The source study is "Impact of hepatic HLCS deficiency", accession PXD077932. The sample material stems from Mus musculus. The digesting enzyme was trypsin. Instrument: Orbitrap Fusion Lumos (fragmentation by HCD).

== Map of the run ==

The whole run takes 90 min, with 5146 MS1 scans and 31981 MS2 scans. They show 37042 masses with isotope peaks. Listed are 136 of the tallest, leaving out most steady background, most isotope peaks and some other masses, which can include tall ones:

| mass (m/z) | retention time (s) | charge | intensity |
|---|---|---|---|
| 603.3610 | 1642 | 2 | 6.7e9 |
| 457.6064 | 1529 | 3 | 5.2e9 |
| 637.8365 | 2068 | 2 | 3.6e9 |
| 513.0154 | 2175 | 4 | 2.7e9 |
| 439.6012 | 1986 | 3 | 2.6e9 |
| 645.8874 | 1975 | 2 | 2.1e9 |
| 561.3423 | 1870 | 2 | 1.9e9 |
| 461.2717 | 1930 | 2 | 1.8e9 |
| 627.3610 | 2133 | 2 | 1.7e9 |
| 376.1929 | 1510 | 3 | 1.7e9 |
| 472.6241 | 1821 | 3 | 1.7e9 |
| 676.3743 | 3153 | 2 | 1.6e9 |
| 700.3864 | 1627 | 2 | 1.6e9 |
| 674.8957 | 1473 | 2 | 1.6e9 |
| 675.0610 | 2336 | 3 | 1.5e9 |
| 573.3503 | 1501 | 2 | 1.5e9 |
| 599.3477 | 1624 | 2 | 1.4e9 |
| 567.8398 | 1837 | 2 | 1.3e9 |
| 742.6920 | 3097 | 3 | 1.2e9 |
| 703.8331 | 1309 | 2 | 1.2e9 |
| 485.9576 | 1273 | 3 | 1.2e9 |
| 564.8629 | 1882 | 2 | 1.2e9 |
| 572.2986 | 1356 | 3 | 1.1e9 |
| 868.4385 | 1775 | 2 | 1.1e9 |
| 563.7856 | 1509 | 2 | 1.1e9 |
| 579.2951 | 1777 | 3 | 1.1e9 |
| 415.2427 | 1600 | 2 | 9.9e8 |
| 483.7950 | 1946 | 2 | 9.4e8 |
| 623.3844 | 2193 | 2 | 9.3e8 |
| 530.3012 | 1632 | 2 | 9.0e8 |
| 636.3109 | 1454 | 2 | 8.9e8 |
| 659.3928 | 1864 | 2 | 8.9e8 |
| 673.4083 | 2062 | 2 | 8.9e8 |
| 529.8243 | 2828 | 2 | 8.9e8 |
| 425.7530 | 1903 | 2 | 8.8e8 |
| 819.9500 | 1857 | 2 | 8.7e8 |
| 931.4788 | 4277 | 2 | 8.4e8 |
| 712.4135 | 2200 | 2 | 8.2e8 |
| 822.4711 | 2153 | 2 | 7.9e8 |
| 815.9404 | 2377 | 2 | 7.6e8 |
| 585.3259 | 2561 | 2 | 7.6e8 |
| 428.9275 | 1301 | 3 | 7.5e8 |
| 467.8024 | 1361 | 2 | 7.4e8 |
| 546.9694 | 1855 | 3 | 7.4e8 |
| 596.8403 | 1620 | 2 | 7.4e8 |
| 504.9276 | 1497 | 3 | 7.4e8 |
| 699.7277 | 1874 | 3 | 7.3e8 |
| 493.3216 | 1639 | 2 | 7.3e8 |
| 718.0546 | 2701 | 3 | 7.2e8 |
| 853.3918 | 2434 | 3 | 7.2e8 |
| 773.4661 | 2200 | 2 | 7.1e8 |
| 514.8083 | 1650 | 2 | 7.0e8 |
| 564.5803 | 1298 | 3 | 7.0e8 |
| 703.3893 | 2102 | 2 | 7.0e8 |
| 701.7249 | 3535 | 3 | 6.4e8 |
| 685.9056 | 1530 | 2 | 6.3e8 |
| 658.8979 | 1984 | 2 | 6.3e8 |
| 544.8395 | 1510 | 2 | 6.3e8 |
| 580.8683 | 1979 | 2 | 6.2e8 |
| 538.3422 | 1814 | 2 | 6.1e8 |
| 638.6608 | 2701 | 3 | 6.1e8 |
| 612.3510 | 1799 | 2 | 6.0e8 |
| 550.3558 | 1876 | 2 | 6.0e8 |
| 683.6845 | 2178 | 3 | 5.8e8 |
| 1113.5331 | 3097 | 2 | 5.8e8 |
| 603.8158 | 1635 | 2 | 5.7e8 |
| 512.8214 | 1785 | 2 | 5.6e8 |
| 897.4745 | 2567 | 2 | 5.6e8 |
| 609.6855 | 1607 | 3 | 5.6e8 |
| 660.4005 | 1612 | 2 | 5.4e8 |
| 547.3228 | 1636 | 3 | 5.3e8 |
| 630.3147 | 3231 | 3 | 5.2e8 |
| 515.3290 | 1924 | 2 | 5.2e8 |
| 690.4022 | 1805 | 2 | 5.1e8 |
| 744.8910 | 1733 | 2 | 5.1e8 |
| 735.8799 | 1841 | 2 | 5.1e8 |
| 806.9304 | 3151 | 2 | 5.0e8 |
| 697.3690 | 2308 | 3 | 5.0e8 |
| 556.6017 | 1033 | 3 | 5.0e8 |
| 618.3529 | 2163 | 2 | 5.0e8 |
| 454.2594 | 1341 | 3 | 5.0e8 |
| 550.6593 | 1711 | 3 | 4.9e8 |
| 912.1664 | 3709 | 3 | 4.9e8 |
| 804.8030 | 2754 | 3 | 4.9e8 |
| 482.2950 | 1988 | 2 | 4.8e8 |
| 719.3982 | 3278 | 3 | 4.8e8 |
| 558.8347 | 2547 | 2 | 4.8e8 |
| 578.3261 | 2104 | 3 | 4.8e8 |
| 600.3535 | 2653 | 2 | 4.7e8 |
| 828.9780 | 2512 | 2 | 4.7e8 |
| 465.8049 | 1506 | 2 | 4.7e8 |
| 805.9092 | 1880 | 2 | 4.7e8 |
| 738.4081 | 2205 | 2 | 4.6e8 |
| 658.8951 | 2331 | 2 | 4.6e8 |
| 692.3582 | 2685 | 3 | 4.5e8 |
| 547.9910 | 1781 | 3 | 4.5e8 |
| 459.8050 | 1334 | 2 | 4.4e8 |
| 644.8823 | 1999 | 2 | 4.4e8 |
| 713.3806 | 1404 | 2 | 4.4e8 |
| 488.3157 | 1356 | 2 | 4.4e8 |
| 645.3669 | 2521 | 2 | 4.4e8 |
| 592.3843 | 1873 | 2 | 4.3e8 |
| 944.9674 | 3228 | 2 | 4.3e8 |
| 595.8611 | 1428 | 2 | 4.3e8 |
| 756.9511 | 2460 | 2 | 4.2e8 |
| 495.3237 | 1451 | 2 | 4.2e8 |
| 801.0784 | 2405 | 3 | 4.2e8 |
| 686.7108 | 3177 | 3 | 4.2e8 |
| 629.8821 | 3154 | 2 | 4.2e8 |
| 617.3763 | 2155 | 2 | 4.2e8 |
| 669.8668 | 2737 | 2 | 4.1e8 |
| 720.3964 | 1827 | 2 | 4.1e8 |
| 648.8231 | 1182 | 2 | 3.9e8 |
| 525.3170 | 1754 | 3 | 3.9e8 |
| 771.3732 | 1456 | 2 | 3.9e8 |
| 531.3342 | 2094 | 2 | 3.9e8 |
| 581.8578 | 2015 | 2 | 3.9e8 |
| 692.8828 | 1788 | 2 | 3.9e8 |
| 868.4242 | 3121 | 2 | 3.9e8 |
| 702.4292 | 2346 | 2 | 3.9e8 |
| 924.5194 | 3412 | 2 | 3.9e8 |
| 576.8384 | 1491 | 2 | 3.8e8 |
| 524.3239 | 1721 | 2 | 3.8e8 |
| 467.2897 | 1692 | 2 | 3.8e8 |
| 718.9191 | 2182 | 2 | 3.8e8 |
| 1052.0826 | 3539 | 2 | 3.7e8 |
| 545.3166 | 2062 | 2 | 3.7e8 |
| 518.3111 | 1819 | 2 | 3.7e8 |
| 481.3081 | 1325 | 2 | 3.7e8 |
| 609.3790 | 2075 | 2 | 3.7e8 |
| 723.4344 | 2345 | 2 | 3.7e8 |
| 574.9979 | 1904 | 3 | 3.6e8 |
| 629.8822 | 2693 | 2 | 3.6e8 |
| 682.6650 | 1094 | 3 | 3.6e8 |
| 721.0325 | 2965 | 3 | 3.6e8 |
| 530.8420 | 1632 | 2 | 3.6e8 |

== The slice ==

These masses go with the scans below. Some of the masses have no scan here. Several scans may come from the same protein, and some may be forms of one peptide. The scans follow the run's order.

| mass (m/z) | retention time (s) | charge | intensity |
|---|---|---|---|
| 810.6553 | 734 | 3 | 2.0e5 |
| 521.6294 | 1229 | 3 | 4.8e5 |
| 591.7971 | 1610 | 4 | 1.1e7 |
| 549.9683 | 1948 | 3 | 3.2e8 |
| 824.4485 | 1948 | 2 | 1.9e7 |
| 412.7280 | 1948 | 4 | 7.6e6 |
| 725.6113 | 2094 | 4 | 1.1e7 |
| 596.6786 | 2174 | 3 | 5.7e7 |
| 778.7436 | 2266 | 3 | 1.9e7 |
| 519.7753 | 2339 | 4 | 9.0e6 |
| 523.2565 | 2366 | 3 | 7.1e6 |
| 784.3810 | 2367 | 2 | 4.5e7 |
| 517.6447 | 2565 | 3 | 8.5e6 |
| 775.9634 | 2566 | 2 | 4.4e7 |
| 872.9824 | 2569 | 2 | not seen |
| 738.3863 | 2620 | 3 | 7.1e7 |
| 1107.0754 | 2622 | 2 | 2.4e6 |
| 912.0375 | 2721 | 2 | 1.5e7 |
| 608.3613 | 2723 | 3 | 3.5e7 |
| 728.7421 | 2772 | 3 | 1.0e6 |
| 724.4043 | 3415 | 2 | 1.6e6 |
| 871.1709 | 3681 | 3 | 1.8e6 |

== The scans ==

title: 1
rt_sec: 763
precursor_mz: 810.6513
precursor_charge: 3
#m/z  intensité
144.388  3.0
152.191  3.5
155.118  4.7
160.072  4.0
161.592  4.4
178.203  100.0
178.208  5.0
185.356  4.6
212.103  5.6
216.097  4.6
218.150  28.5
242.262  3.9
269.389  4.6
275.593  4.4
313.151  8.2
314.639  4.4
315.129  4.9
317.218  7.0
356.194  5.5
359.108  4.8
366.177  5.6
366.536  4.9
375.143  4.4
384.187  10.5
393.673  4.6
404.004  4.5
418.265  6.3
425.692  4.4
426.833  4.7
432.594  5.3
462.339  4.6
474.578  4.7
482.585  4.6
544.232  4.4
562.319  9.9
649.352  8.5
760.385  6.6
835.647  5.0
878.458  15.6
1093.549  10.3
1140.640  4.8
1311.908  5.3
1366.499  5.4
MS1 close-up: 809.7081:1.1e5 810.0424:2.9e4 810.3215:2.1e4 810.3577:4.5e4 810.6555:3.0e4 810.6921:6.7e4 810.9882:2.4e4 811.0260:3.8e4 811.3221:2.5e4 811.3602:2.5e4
Plausible peptides: no peptide assigned

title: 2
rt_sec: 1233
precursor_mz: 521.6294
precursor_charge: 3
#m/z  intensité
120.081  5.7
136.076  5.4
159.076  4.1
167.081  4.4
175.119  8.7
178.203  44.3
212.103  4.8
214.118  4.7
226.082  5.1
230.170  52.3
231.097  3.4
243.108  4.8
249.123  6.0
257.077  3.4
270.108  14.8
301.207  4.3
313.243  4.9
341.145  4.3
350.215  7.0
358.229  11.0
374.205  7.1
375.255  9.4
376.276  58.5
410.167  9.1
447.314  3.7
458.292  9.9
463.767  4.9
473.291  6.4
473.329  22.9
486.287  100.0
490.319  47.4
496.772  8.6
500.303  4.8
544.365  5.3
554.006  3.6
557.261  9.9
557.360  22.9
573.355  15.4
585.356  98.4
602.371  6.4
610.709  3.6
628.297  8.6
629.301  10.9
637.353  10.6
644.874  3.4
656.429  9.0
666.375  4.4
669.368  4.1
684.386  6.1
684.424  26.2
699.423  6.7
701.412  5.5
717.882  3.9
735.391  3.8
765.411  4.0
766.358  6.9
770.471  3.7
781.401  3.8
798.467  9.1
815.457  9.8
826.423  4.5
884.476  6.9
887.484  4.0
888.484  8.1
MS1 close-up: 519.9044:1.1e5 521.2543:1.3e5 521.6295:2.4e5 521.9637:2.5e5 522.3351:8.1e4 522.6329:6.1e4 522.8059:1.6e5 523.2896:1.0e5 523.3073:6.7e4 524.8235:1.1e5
Plausible peptides:
  [+229.1629]-AGQVVNQM[+15.9949]NK[+229.1629] - 0.99
Protein: BMP-2-inducible protein kinase (Bmp2k, Q91Z96)
Explained peaks: 214.118 int VN | 230.170 whole tag | 243.108 int NQ | 301.207 b_1 | 358.229 b_2 | 376.276 y_1 | 458.292 a_3 | 473.291 y_2-NH3 | 486.287 b_3 | 490.319 y_2 | 557.360 a_4 | 573.355 y_3-CH4SO | 585.356 b_4 | 637.353 y_3 | 656.429 a_5 | 684.424 b_5 | 701.412 y_4-CH4SO | 765.411 y_4 | 770.471 a_6 | 798.467 b_6 | 815.457 y_5-CH4SO

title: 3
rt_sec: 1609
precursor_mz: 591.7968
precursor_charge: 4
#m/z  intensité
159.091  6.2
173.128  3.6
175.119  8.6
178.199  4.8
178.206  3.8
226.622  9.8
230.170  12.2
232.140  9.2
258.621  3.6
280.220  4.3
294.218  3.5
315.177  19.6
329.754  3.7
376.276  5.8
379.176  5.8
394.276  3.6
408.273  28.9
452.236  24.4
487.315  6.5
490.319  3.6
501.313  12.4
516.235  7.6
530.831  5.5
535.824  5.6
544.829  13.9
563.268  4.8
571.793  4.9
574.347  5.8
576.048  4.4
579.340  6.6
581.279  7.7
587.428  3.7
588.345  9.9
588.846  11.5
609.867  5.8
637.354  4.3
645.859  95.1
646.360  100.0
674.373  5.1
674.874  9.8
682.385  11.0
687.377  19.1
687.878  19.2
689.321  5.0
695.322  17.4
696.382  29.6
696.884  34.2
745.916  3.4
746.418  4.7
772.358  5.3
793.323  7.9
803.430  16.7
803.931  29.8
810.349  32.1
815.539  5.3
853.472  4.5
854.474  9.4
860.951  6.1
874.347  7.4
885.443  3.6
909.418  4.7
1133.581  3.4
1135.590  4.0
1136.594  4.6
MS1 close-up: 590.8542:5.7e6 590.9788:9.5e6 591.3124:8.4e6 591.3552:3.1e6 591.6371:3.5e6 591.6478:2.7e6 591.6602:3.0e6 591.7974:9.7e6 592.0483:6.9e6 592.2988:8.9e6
Plausible peptides:
  [+229.1629]-K[+229.1629]VEWSSDTVDNEHM[+15.9949]GR - 0.99
Protein: E3 ubiquitin-protein ligase PPP1R11 (Ppp1r11, Q8K1L5)
Explained peaks: 159.091 immonium W | 175.119 y_1 | 226.622 y_4-CH4SO 2+ | 230.170 whole tag | 232.140 y_2 | 258.621 y_4 2+ | 294.218 b_1 2+ | 315.177 y_3-CH4SO | 379.176 y_3 | 408.273 b_3 2+ | 452.236 y_4-CH4SO | 501.313 b_4 2+ | 516.235 y_4 | 535.824 b_5-H2O 2+ | 544.829 b_5 2+ | 579.340 b_6-H2O 2+ | 581.279 y_5-CH4SO | 587.428 b_1 | 588.345 b_6 2+ | 588.846 b_6 2+ isotope | 645.859 b_7 2+ | 646.360 b_7 2+ isotope | 687.377 b_8-H2O 2+ | 687.878 b_8-H2O 2+ isotope | 695.322 y_6-CH4SO | 696.382 b_8 2+ | 696.884 b_8 2+ isotope | 745.916 b_9 2+ | 746.418 b_9 2+ isotope | 803.430 b_10 2+ | 803.931 b_10 2+ isotope | 810.349 y_7-CH4SO | 815.539 b_3 | 874.347 y_7 | 909.418 y_8-CH4SO

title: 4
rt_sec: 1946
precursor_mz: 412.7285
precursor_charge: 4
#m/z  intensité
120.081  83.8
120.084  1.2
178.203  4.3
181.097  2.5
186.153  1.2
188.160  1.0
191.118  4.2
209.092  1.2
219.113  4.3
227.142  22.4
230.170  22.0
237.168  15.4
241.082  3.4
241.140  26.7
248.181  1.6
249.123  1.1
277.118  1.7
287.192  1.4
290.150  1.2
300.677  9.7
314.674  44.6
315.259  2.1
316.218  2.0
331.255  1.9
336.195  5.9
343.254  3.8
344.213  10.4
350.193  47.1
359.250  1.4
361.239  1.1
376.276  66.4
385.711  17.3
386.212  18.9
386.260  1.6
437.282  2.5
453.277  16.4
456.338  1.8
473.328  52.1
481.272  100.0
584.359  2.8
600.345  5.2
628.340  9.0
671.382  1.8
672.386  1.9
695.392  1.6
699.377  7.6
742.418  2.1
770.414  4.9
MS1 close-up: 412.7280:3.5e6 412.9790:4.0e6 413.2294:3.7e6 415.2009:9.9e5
Plausible peptides:
  [+229.1629]-GGHFAAFEEPK[+229.1629] - 0.99
Protein: Epoxide hydrolase 1 (Ephx1, Q9D379)
Explained peaks: 120.081 immonium F | 191.118 int FA-CO | 219.113 int FA | 230.170 whole tag | 237.168 y_2 2+ | 241.140 b_3 2+ | 249.123 int FE-CO | 277.118 int FE | 287.192 b_1 | 290.150 int FAA | 314.674 b_4 2+ | 316.218 a_2 | 344.213 b_2 | 350.193 b_5 2+ | 359.250 y_1-NH3 | 376.276 y_1 | 385.711 b_6 2+ | 453.277 a_3 | 473.328 y_2 | 481.272 b_3 | 584.359 y_3-H2O | 600.345 a_4 | 628.340 b_4 | 671.382 a_5 | 699.377 b_5 | 742.418 a_6 | 770.414 b_6

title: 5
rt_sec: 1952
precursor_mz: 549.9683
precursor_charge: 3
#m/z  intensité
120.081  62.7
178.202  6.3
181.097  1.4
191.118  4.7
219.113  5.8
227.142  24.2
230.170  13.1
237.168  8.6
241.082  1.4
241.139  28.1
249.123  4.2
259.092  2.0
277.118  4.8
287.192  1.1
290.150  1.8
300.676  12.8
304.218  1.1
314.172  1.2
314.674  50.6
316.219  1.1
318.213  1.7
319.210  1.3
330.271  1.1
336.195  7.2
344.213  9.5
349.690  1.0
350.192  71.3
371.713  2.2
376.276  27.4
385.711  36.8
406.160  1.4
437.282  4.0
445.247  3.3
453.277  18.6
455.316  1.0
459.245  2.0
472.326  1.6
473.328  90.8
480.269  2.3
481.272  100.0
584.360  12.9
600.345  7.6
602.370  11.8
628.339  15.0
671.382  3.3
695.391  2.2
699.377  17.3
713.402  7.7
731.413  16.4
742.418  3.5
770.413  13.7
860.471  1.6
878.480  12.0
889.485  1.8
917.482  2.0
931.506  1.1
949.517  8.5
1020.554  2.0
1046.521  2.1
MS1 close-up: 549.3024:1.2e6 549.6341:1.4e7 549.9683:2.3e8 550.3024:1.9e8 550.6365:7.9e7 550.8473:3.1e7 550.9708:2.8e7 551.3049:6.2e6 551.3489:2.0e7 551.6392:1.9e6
The same neutral mass as scan 4, in a different charge state and at about the same time. Shared peaks include scan 4's b_4 2+, b_5, b_5 2+, b_6, b_6 2+, y_1, y_2 and y_2 2+.
Plausible peptides:
  [+229.1629]-GGHFAAFEEPK[+229.1629] - 0.99
Protein: Epoxide hydrolase 1 (Ephx1, Q9D379)
Explained peaks: 120.081 immonium F | 191.118 int FA-CO | 219.113 int FA | 230.170 whole tag | 237.168 y_2 2+ | 241.082 int EE-H2O | 241.139 b_3 2+ | 249.123 int FE-CO | 259.092 int EE | 277.118 int FE | 287.192 b_1 | 290.150 int FAA | 314.674 b_4 2+ | 316.219 a_2 | 344.213 b_2 | 350.192 b_5 2+ | 376.276 y_1 | 385.711 b_6 2+ | 406.160 int FEE | 453.277 a_3 | 455.316 y_2-H2O | 459.245 b_7 2+ | 473.328 y_2 | 481.272 b_3 | 584.360 y_3-H2O | 600.345 a_4 | 602.370 y_3 | 628.339 b_4 | 671.382 a_5 | 699.377 b_5 | 713.402 y_4-H2O | 731.413 y_4 | 742.418 a_6 | 770.413 b_6 | 860.471 y_5-H2O | 878.480 y_5 | 889.485 a_7 | 917.482 b_7 | 931.506 y_6-H2O | 949.517 y_6 | 1020.554 y_7 | 1046.521 b_8

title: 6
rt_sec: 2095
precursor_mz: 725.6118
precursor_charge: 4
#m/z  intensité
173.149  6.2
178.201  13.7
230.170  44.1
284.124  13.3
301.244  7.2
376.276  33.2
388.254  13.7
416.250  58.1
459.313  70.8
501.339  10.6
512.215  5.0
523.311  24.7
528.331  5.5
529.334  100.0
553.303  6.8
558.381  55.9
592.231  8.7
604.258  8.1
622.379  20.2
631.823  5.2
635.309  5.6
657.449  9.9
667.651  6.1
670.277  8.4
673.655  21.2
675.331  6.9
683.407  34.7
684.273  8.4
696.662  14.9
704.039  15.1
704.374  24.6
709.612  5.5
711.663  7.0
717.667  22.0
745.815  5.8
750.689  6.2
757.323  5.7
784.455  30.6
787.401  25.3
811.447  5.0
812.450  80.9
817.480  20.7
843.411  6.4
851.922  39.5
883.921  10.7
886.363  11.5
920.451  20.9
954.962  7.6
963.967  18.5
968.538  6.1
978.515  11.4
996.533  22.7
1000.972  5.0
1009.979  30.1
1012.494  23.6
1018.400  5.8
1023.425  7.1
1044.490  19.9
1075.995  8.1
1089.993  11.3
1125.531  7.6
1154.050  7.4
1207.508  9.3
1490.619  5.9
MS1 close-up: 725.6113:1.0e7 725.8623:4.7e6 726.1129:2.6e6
Plausible peptides:
  [+229.1629]-WLPGEPSHENNRQEDC[+57.0215]VVM[+15.9949]K[+229.1629] - 0.99
Protein: Macrophage mannose receptor 1 (Mrc1, Q61830)
Explained peaks: 230.170 whole tag | 284.124 int PGE | 376.276 y_1 | 388.254 a_1 | 416.250 b_1 | 459.313 y_2-CH4SO | 501.339 a_2 | 523.311 y_2 | 529.334 b_2 | 558.381 y_3-CH4SO | 622.379 y_3 | 631.823 b_9 2+ | 635.309 b_14 3+ | 657.449 y_4-CH4SO | 673.655 b_15 3+ | 683.407 b_4 | 696.662 y_15 3+ | 709.612 precursor-CH4SO 4+ | 784.455 a_5 | 812.450 b_5 | 817.480 y_5-CH4SO | 851.922 y_12-CH4SO 2+ | 883.921 y_12 2+ | 968.538 a_7 | 978.515 b_7-H2O | 996.533 b_7 | 1000.972 b_15-H2O 2+ | 1009.979 b_15 2+ | 1012.494 y_15-CH4SO 2+ | 1044.490 y_15 2+ | 1089.993 b_16 2+

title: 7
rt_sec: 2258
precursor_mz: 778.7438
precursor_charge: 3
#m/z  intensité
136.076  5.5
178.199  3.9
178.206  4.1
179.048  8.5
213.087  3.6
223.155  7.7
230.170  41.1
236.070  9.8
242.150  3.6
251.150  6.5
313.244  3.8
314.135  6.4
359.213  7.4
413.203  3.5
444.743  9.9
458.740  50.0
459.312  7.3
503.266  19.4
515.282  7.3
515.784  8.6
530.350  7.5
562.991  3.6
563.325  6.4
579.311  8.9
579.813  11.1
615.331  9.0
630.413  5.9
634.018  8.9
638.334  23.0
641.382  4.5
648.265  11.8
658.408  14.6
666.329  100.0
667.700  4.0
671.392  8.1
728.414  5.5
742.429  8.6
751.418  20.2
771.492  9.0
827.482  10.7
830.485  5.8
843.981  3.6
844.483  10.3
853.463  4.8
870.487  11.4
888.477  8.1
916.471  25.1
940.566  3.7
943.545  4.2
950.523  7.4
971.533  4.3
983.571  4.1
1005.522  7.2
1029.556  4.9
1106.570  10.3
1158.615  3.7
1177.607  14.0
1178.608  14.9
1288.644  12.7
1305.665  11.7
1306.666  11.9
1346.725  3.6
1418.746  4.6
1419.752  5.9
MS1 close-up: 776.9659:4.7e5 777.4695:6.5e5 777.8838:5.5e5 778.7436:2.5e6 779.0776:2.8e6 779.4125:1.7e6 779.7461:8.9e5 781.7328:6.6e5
Plausible peptides:
  [+229.1629]-ESGYLHIQATK[+229.1629]PDTVGC[+57.0215] - 0.99
Protein: Epoxide hydrolase 1 (Ephx1, Q9D379)
Explained peaks: 136.076 immonium Y | 179.048 y_1 | 213.087 int PD | 223.155 int LH-CO | 230.170 whole tag | 236.070 y_2 | 242.150 int IQ | 251.150 int LH | 314.135 int PDT | 359.213 b_1 | 413.203 int PDTV | 458.740 b_6 2+ | 459.312 int TK[+229.1629] | 503.266 b_3 | 515.282 b_7 2+ | 515.784 b_7 2+ isotope | 530.350 int ATK[+229.1629] | 579.311 b_8 2+ | 579.813 b_8 2+ isotope | 638.334 a_4 | 648.265 y_6 | 658.408 int QATK[+229.1629] | 666.329 b_4 | 671.392 int TK[+229.1629]PD | 843.981 b_11 2+ | 888.477 a_6 | 916.471 b_6 | 1005.522 y_7 | 1029.556 b_7 | 1106.570 y_8 | 1177.607 y_9 | 1178.608 y_9 isotope | 1288.644 y_10-NH3 | 1305.665 y_10 | 1306.666 y_10 isotope | 1418.746 y_11 | 1419.752 y_11 isotope

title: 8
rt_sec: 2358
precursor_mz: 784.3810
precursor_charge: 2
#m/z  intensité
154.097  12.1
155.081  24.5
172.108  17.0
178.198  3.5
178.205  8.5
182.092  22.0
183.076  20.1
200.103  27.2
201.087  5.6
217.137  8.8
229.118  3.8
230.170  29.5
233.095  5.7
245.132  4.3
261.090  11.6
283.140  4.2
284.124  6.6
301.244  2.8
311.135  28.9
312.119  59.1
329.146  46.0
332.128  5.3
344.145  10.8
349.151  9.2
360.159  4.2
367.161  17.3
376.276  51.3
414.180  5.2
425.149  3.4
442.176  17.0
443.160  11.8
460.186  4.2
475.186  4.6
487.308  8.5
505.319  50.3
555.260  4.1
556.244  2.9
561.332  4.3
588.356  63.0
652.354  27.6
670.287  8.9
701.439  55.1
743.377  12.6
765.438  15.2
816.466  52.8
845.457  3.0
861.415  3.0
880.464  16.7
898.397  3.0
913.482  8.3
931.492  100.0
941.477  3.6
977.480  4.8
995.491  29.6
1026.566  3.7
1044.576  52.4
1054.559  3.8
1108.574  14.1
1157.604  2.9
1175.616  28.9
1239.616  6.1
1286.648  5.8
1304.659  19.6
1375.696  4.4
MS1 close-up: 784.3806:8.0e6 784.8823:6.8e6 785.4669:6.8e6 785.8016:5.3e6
Plausible peptides:
  QAEMLDDLM[+15.9949]EK[+229.1629] - 0.99
Protein: Adenylate kinase 2, mitochondrial (Ak2, Q9WTP6)
Explained peaks: 172.108 a_2 | 182.092 b_2-H2O | 183.076 b_2-NH3 | 200.103 b_2 | 201.087 int AE | 217.137 int ML-CO | 229.118 int LD | 230.170 whole tag | 233.095 int EM-CO | 245.132 int ML | 261.090 int EM | 311.135 b_3-H2O | 312.119 b_3-NH3 | 329.146 b_3 | 332.128 int AEM | 344.145 int LDD | 360.159 int MLD | 376.276 y_1 | 442.176 b_4-H2O | 443.160 b_4-NH3 | 460.186 b_4 | 475.186 int MLDD | 487.308 y_2-H2O | 505.319 y_2 | 555.260 b_5-H2O | 556.244 b_5-NH3 | 588.356 y_3-CH4SO | 652.354 y_3 | 670.287 b_6-H2O | 701.439 y_4-CH4SO | 765.438 y_4 | 816.466 y_5-CH4SO | 880.464 y_5 | 898.397 b_8-H2O | 931.492 y_6-CH4SO | 977.480 y_6-H2O | 995.491 y_6 | 1044.576 y_7-CH4SO | 1108.574 y_7 | 1175.616 y_8-CH4SO | 1239.616 y_8 | 1304.659 y_9-CH4SO | 1375.696 y_10-CH4SO

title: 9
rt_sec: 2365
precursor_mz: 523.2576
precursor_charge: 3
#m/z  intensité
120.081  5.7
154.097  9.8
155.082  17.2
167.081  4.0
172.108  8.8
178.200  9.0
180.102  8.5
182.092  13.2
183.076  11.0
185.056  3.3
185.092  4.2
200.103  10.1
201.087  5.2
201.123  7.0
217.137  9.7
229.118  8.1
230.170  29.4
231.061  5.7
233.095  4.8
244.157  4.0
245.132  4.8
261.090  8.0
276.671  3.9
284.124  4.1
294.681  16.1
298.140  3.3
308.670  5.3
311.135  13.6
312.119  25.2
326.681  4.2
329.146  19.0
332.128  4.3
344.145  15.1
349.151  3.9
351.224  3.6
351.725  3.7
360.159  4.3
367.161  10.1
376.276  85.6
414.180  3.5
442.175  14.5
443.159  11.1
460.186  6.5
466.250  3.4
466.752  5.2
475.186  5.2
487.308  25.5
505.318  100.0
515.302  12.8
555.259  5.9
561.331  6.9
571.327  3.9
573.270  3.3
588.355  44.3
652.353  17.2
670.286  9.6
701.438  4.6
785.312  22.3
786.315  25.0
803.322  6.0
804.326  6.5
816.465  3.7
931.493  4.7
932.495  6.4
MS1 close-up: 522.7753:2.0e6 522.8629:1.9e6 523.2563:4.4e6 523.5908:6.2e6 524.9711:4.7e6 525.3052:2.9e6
Same neutral mass as scan 8, at another charge and at about the same time. Shared peaks include that scan's b_2, b_3, b_4, y_1, y_2 and y_3.
Plausible peptides:
  QAEMLDDLM[+15.9949]EK[+229.1629] - 0.99
Protein: Adenylate kinase 2, mitochondrial (Ak2, Q9WTP6)
Explained peaks: 172.108 a_2 | 182.092 b_2-H2O | 183.076 b_2-NH3 | 200.103 b_2 | 201.087 int AE | 201.123 int LD-CO | 217.137 int ML-CO | 229.118 int LD | 230.170 whole tag | 231.061 int DD | 233.095 int EM-CO | 244.157 y_2-H2O 2+ | 245.132 int ML | 261.090 int EM | 294.681 y_3-CH4SO 2+ | 311.135 b_3-H2O | 312.119 b_3-NH3 | 326.681 y_3 2+ | 329.146 b_3 | 332.128 int AEM | 344.145 int LDD | 360.159 int MLD | 376.276 y_1 | 442.175 b_4-H2O | 443.159 b_4-NH3 | 460.186 b_4 | 475.186 int MLDD | 487.308 y_2-H2O | 505.318 y_2 | 555.259 b_5-H2O | 573.270 b_5 | 588.355 y_3-CH4SO | 652.353 y_3 | 670.286 b_6-H2O | 701.438 y_4-CH4SO | 785.312 b_7-H2O | 803.322 b_7 | 816.465 y_5-CH4SO | 931.493 y_6-CH4SO

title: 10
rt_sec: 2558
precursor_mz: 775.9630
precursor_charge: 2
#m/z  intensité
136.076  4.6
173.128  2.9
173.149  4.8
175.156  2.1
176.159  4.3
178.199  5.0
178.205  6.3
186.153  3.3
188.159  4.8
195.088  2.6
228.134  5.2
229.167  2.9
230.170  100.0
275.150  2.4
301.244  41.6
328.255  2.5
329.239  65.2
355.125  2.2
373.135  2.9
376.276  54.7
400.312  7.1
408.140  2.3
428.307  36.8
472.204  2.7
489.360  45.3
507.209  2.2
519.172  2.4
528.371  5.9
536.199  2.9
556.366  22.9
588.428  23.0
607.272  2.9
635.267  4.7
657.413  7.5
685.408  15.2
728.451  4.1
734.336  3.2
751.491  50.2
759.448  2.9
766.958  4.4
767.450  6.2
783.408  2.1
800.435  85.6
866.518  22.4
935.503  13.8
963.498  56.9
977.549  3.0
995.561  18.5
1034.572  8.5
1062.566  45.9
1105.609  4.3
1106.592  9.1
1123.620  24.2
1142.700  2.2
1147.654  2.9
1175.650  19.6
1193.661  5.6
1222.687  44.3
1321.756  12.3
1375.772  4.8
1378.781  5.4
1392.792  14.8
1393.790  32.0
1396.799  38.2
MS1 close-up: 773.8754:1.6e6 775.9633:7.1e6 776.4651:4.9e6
Plausible peptides:
  [+229.1629]-VVQEDYVLK[+229.1629] - 0.99
Protein: 7-alpha-hydroxycholest-4-en-3-one 12-alpha-hydroxylase (Cyp8b1, O88962)
Explained peaks: 136.076 immonium Y | 228.134 int VQ | 230.170 whole tag | 301.244 a_1 | 329.239 b_1 | 355.125 int QED-H2O | 373.135 int QED | 376.276 y_1 | 400.312 a_2 | 408.140 int EDY | 428.307 b_2 | 472.204 int VQED | 489.360 y_2 | 507.209 int EDYV | 528.371 a_3 | 536.199 int QEDY | 556.366 b_3 | 588.428 y_3 | 657.413 a_4 | 685.408 b_4 | 751.491 y_4 | 766.958 precursor-H2O 2+ | 767.450 precursor-NH3 2+ | 783.408 b_5-NH3 | 800.435 b_5 | 866.518 y_5 | 935.503 a_6 | 963.498 b_6 | 977.549 y_6-H2O | 995.561 y_6 | 1034.572 a_7 | 1062.566 b_7 | 1105.609 y_7-H2O | 1106.592 y_7-NH3 | 1123.620 y_7 | 1147.654 a_8 | 1175.650 b_8 | 1222.687 y_8

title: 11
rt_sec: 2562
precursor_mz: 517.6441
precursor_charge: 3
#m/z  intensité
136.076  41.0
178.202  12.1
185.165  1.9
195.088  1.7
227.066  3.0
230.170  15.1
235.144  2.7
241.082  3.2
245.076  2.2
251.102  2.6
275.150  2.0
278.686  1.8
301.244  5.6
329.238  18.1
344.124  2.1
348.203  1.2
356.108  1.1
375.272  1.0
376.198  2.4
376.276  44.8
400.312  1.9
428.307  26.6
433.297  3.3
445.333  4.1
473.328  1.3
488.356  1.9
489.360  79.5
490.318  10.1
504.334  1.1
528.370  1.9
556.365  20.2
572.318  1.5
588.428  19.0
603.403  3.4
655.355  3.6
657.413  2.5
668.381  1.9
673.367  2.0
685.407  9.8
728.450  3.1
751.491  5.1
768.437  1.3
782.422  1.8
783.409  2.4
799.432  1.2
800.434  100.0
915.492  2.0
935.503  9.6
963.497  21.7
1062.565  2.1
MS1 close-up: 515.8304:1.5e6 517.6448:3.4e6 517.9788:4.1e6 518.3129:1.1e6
Same neutral mass as scan 10, in a different charge state and at about the same time. Shared peaks include scan 10's b_4, b_5, b_6, b_7, y_1, y_2, y_3 and y_4.
Plausible peptides:
  [+229.1629]-VVQEDYVLK[+229.1629] - 0.99
Protein: 7-alpha-hydroxycholest-4-en-3-one 12-alpha-hydroxylase (Cyp8b1, O88962)
Explained peaks: 136.076 immonium Y | 227.066 int ED-H2O | 230.170 whole tag | 245.076 int ED | 301.244 a_1 | 329.238 b_1 | 376.276 y_1 | 400.312 a_2 | 428.307 b_2 | 489.360 y_2 | 528.370 a_3 | 556.365 b_3 | 588.428 y_3 | 657.413 a_4 | 668.381 b_4-NH3 | 685.407 b_4 | 751.491 y_4 | 782.422 b_5-H2O | 783.409 b_5-NH3 | 800.434 b_5 | 935.503 a_6 | 963.497 b_6 | 1062.565 b_7

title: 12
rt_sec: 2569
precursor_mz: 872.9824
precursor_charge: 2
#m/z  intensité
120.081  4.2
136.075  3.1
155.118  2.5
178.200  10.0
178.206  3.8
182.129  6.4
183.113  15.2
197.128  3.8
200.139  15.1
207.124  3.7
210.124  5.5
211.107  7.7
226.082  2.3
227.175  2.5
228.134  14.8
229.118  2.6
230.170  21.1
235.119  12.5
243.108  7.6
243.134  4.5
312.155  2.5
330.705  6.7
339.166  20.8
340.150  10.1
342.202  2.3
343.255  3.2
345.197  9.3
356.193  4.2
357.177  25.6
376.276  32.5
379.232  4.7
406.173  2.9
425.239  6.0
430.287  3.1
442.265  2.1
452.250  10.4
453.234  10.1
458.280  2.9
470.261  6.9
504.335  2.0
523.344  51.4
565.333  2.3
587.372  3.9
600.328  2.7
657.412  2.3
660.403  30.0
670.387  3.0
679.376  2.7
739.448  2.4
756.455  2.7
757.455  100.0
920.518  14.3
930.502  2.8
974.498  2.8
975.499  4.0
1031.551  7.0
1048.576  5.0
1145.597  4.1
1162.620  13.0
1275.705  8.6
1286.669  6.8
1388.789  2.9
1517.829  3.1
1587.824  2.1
Plausible peptides:
  QVEILNQYPHFK[+229.1629] - 0.99
Protein: Epoxide hydrolase 1 (Ephx1, Q9D379)
Explained peaks: 120.081 immonium F | 136.075 immonium Y | 200.139 a_2 | 207.124 int PH-CO | 210.124 b_2-H2O | 211.107 b_2-NH3 | 227.175 int IL | 228.134 b_2 | 229.118 int VE | 230.170 whole tag | 235.119 int PH | 243.108 int NQ | 243.134 int EI | 339.166 b_3-H2O | 340.150 b_3-NH3 | 342.202 int VEI | 356.193 int LNQ | 357.177 b_3 | 376.276 y_1 | 406.173 int NQY | 442.265 a_4 | 452.250 b_4-H2O | 453.234 b_4-NH3 | 470.261 b_4 | 523.344 y_2 | 565.333 b_5-H2O | 660.403 y_3 | 679.376 b_6-H2O | 739.448 y_4-H2O | 757.455 y_4 | 920.518 y_5 | 1031.551 y_6-NH3 | 1048.576 y_6 | 1145.597 y_7-NH3 | 1162.620 y_7 | 1275.705 y_8 | 1388.789 y_9 | 1517.829 y_10

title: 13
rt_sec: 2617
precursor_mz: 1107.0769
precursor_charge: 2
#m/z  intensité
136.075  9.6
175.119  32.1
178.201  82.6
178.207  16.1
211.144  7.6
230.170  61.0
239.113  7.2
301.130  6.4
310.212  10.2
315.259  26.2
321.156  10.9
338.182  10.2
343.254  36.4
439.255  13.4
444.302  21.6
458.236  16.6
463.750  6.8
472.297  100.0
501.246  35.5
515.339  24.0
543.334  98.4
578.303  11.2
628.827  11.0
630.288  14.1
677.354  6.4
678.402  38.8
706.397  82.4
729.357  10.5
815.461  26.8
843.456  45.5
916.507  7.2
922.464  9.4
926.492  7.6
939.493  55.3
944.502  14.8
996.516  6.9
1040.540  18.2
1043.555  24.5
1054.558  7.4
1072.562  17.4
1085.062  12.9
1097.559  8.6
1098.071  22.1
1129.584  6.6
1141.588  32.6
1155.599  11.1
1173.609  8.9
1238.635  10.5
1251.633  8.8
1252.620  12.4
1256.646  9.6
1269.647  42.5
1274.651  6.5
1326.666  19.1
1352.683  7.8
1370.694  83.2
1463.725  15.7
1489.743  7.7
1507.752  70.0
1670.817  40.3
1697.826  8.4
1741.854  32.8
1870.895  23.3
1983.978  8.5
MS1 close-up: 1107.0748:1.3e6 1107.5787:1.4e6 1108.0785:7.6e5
Plausible peptides:
  [+229.1629]-LEAYHTQTTPLVEYYR - 0.99
Protein: Adenylate kinase 2, mitochondrial (Ak2, Q9WTP6)
Explained peaks: 136.075 immonium Y | 175.119 y_1 | 211.144 int PL | 230.170 whole tag | 239.113 int HT | 301.130 int YH | 310.212 int PLV | 315.259 a_1 | 321.156 y_2-NH3 | 338.182 y_2 | 343.254 b_1 | 439.255 int PLVE | 444.302 a_2 | 472.297 b_2 | 501.246 y_3 | 515.339 a_3 | 543.334 b_3 | 578.303 b_8-H2O 2+ | 628.827 b_9-H2O 2+ | 630.288 y_4 | 677.354 b_10-H2O 2+ | 678.402 a_4 | 706.397 b_4 | 729.357 y_5 | 815.461 a_5 | 843.456 b_5 | 916.507 a_6 | 922.464 y_7-NH3 | 926.492 b_6-H2O | 939.493 y_7 | 944.502 b_6 | 1040.540 y_8 | 1054.558 b_7-H2O | 1072.562 b_7 | 1098.071 precursor-H2O 2+ | 1141.588 y_9 | 1155.599 b_8-H2O | 1173.609 b_8 | 1251.633 y_10-H2O | 1252.620 y_10-NH3 | 1256.646 b_9-H2O | 1269.647 y_10 | 1274.651 b_9 | 1352.683 y_11-H2O | 1370.694 y_11 | 1489.743 y_12-H2O | 1507.752 y_12 | 1670.817 y_13 | 1741.854 y_14 | 1870.895 y_15

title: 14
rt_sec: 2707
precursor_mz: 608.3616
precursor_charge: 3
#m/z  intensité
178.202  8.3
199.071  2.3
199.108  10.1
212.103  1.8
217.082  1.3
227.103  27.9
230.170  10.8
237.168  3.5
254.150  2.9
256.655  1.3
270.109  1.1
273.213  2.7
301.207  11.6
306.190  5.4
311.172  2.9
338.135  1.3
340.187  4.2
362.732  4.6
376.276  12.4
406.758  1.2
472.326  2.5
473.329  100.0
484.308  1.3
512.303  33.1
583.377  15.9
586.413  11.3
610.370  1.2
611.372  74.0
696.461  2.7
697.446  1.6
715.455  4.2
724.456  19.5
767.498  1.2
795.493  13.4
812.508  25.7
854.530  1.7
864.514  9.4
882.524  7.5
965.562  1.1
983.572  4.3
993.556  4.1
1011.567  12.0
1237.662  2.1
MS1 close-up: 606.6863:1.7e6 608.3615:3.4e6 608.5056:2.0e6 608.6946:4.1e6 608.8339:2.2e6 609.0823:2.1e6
Plausible peptides:
  [+229.1629]-APNVLASEPEIPK[+229.1629] - 0.99
Protein: Adenylate kinase 2, mitochondrial (Ak2, Q9WTP6)
Explained peaks: 199.071 int SE-H2O | 199.108 int EP-CO | 212.103 int PN | 217.082 int SE | 227.103 int EP | 230.170 whole tag | 237.168 y_2 2+ | 273.213 a_1 | 301.207 b_1 | 311.172 int PNV | 340.187 int PEI | 376.276 y_1 | 406.758 y_5 2+ | 473.329 y_2 | 484.308 a_3 | 512.303 b_3 | 583.377 a_4 | 586.413 y_3 | 611.372 b_4 | 696.461 a_5 | 697.446 y_4-H2O | 715.455 y_4 | 724.456 b_5 | 767.498 a_6 | 795.493 b_6 | 812.508 y_5 | 854.530 a_7 | 864.514 b_7-H2O | 882.524 b_7 | 983.572 a_8 | 993.556 b_8-H2O | 1011.567 b_8 | 1237.662 b_10

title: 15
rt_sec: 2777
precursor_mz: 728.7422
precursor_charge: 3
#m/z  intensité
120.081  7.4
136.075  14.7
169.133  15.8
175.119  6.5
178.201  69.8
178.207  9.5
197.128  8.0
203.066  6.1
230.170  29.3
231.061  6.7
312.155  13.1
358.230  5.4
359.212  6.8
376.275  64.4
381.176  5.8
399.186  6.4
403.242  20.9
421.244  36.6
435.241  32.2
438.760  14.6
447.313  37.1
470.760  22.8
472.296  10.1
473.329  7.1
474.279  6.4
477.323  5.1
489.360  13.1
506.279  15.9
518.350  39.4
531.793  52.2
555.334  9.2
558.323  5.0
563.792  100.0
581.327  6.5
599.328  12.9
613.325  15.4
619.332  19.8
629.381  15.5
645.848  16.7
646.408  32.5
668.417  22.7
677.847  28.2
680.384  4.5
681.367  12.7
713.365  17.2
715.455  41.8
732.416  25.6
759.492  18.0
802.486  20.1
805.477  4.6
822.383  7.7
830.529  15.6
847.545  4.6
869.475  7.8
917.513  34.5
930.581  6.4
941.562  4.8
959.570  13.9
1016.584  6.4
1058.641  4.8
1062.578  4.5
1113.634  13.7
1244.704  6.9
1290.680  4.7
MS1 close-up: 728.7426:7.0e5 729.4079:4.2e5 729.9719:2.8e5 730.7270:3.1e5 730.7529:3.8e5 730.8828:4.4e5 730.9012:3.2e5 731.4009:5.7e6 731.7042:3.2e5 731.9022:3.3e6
Plausible peptides:
  [+229.1629]-ELM[+15.9949]LHAADVEALQAAK[+229.1629] - 0.99
Protein: Nucleoprotein TPR (Tpr, F6ZDS4)
Explained peaks: 230.170 whole tag | 359.212 b_1 | 376.275 y_1 | 435.241 b_5 2+ | 447.313 y_2 | 470.760 b_6 2+ | 472.296 b_2 | 506.279 b_7 2+ | 518.350 y_3 | 555.334 b_3-CH4SO | 563.792 b_8 2+ | 613.325 b_9 2+ | 619.332 b_3 | 629.381 y_4-NH3 | 646.408 y_4 | 668.417 b_4-CH4SO | 677.847 b_10 2+ | 713.365 b_11 2+ | 732.416 b_4 | 759.492 y_5 | 805.477 b_5-CH4SO | 830.529 y_6 | 869.475 b_5 | 941.562 y_7-H2O | 959.570 y_7 | 1058.641 y_8 | 1062.578 b_8-CH4SO | 1244.704 y_10 | 1290.680 b_10-CH4SO

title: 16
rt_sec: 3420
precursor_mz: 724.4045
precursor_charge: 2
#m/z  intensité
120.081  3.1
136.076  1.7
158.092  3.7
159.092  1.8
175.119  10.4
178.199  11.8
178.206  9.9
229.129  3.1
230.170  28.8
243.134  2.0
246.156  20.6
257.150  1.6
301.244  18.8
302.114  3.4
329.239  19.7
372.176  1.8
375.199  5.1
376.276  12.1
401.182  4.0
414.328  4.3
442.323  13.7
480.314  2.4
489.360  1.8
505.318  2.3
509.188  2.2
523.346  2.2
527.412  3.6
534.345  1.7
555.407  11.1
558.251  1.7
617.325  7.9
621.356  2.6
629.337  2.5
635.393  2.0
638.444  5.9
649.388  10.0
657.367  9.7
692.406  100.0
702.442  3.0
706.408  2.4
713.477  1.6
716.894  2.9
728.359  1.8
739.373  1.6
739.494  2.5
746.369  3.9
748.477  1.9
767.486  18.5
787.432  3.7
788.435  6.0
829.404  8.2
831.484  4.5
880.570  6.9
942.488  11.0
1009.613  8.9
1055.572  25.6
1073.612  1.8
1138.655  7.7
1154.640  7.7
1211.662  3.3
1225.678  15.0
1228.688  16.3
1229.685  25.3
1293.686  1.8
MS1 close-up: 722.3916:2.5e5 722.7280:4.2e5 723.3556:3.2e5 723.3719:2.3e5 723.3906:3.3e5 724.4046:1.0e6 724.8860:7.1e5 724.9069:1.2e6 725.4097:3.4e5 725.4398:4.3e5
Plausible peptides:
  [+229.1629]-VLLM[+15.9949]ELEEAR - 0.99
Protein: Nucleoprotein TPR (Tpr, F6ZDS4)
Explained peaks: 158.092 y_1-NH3 | 175.119 y_1 | 229.129 y_2-NH3 | 230.170 whole tag | 246.156 y_2 | 301.244 a_1 | 329.239 b_1 | 372.176 int ELE | 375.199 y_3 | 414.328 a_2 | 442.323 b_2 | 527.412 a_3 | 555.407 b_3 | 617.325 y_5 | 638.444 b_4-CH4SO | 692.406 precursor-CH4SO 2+ | 702.442 b_4 | 728.359 y_6-H2O | 746.369 y_6 | 767.486 b_5-CH4SO | 829.404 y_7-CH4SO | 831.484 b_5 | 880.570 b_6-CH4SO | 942.488 y_8-CH4SO | 1009.613 b_7-CH4SO | 1055.572 y_9-CH4SO | 1073.612 b_7 | 1138.655 b_8-CH4SO

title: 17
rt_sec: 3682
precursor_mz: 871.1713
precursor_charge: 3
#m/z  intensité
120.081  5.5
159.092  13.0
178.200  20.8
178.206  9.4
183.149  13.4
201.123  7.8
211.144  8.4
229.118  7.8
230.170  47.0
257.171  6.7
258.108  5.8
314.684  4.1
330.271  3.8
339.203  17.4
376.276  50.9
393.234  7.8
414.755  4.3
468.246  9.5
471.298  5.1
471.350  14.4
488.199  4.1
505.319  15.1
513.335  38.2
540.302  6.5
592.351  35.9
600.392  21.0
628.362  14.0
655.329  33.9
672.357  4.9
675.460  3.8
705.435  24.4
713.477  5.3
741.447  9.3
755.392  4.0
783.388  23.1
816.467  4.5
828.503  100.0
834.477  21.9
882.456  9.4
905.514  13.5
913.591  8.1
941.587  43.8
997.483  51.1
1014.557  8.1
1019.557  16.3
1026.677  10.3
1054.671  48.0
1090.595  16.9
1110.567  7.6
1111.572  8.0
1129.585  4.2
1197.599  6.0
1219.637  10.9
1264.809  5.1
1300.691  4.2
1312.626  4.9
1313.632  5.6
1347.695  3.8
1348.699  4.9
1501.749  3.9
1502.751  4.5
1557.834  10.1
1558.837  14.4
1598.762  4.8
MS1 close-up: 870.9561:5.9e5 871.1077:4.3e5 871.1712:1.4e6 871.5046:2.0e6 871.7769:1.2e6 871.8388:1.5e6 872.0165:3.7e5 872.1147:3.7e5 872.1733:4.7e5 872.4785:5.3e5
Plausible peptides:
  K[+229.1629]LELDILPLQEANAELSEK[+229.1629] - 0.98
Protein: Nucleoprotein TPR (Tpr, F6ZDS4)
Explained peaks: 183.149 int LP-CO | 201.123 int LS | 211.144 int LP | 229.118 int LD | 230.170 whole tag | 258.108 int QE | 330.271 a_1 | 339.203 int PLQ | 376.276 y_1 | 414.755 b_5 2+ | 468.246 int PLQE | 471.298 b_6 2+ | 471.350 b_2 | 505.319 y_2 | 592.351 y_3 | 600.392 b_3 | 705.435 y_4 | 713.477 b_4 | 816.467 y_5-H2O | 828.503 b_5 | 834.477 y_5 | 905.514 y_6 | 913.591 a_6 | 941.587 b_6 | 1019.557 y_7 | 1026.677 a_7 | 1054.671 b_7 | 1090.595 y_8 | 1219.637 y_9 | 1264.809 b_9 | 1347.695 y_10 | 1348.699 y_10 isotope | 1557.834 y_12 | 1558.837 y_12 isotope

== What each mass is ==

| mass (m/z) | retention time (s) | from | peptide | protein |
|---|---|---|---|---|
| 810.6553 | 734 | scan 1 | no label | - |
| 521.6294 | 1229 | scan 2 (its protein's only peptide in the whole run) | [+229.1629]-AGQVVNQM[+15.9949]NK[+229.1629] | Bmp2k (rests on one peptide) |
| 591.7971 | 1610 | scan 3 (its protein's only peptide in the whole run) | [+229.1629]-K[+229.1629]VEWSSDTVDNEHM[+15.9949]GR | Ppp1r11 (rests on one peptide) |
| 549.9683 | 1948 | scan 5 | [+229.1629]-GGHFAAFEEPK[+229.1629] | Ephx1 |
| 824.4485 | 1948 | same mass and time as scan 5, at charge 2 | [+229.1629]-GGHFAAFEEPK[+229.1629] | Ephx1 |
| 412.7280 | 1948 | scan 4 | [+229.1629]-GGHFAAFEEPK[+229.1629] | Ephx1 |
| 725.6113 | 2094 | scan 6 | [+229.1629]-WLPGEPSHENNRQEDC[+57.0215]VVM[+15.9949]K[+229.1629] | Mrc1 |
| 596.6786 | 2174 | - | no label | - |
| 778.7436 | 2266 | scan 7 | [+229.1629]-ESGYLHIQATK[+229.1629]PDTVGC[+57.0215] | Ephx1 |
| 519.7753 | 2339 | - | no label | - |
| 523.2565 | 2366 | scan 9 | QAEMLDDLM[+15.9949]EK[+229.1629] | Ak2 |
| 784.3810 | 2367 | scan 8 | QAEMLDDLM[+15.9949]EK[+229.1629] | Ak2 |
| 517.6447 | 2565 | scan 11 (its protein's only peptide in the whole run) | [+229.1629]-VVQEDYVLK[+229.1629] | Cyp8b1 (rests on one peptide) |
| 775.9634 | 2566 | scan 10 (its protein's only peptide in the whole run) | [+229.1629]-VVQEDYVLK[+229.1629] | Cyp8b1 (rests on one peptide) |
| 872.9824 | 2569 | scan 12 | QVEILNQYPHFK[+229.1629] | Ephx1 |
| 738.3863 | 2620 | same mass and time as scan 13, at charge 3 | [+229.1629]-LEAYHTQTTPLVEYYR | Ak2 |
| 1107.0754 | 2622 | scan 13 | [+229.1629]-LEAYHTQTTPLVEYYR | Ak2 |
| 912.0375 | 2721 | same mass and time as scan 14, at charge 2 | [+229.1629]-APNVLASEPEIPK[+229.1629] | Ak2 |
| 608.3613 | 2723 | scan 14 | [+229.1629]-APNVLASEPEIPK[+229.1629] | Ak2 |
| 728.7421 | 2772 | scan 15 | [+229.1629]-ELM[+15.9949]LHAADVEALQAAK[+229.1629] | Tpr |
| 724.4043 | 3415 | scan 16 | [+229.1629]-VLLM[+15.9949]ELEEAR | Tpr |
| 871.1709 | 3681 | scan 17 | K[+229.1629]LELDILPLQEANAELSEK[+229.1629] | Tpr |

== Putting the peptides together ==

- Scans 4, 5, 7 and 12: 3 peptides of Epoxide hydrolase 1 (Ephx1, Q9D379). These scans cover residues 106-117, 296-312 and 429-439 of its 455 residues.
- Scans 8, 9, 13 and 14: 3 peptides of Adenylate kinase 2, mitochondrial (Ak2, Q9WTP6). These scans cover residues 2-14, 107-117 and 187-202 of its 239 residues.
- Scans 15, 16 and 17: 3 peptides of Nucleoprotein TPR (Tpr, F6ZDS4). These scans cover residues 576-585, 1159-1174 and 1373-1391 of its 2431 residues.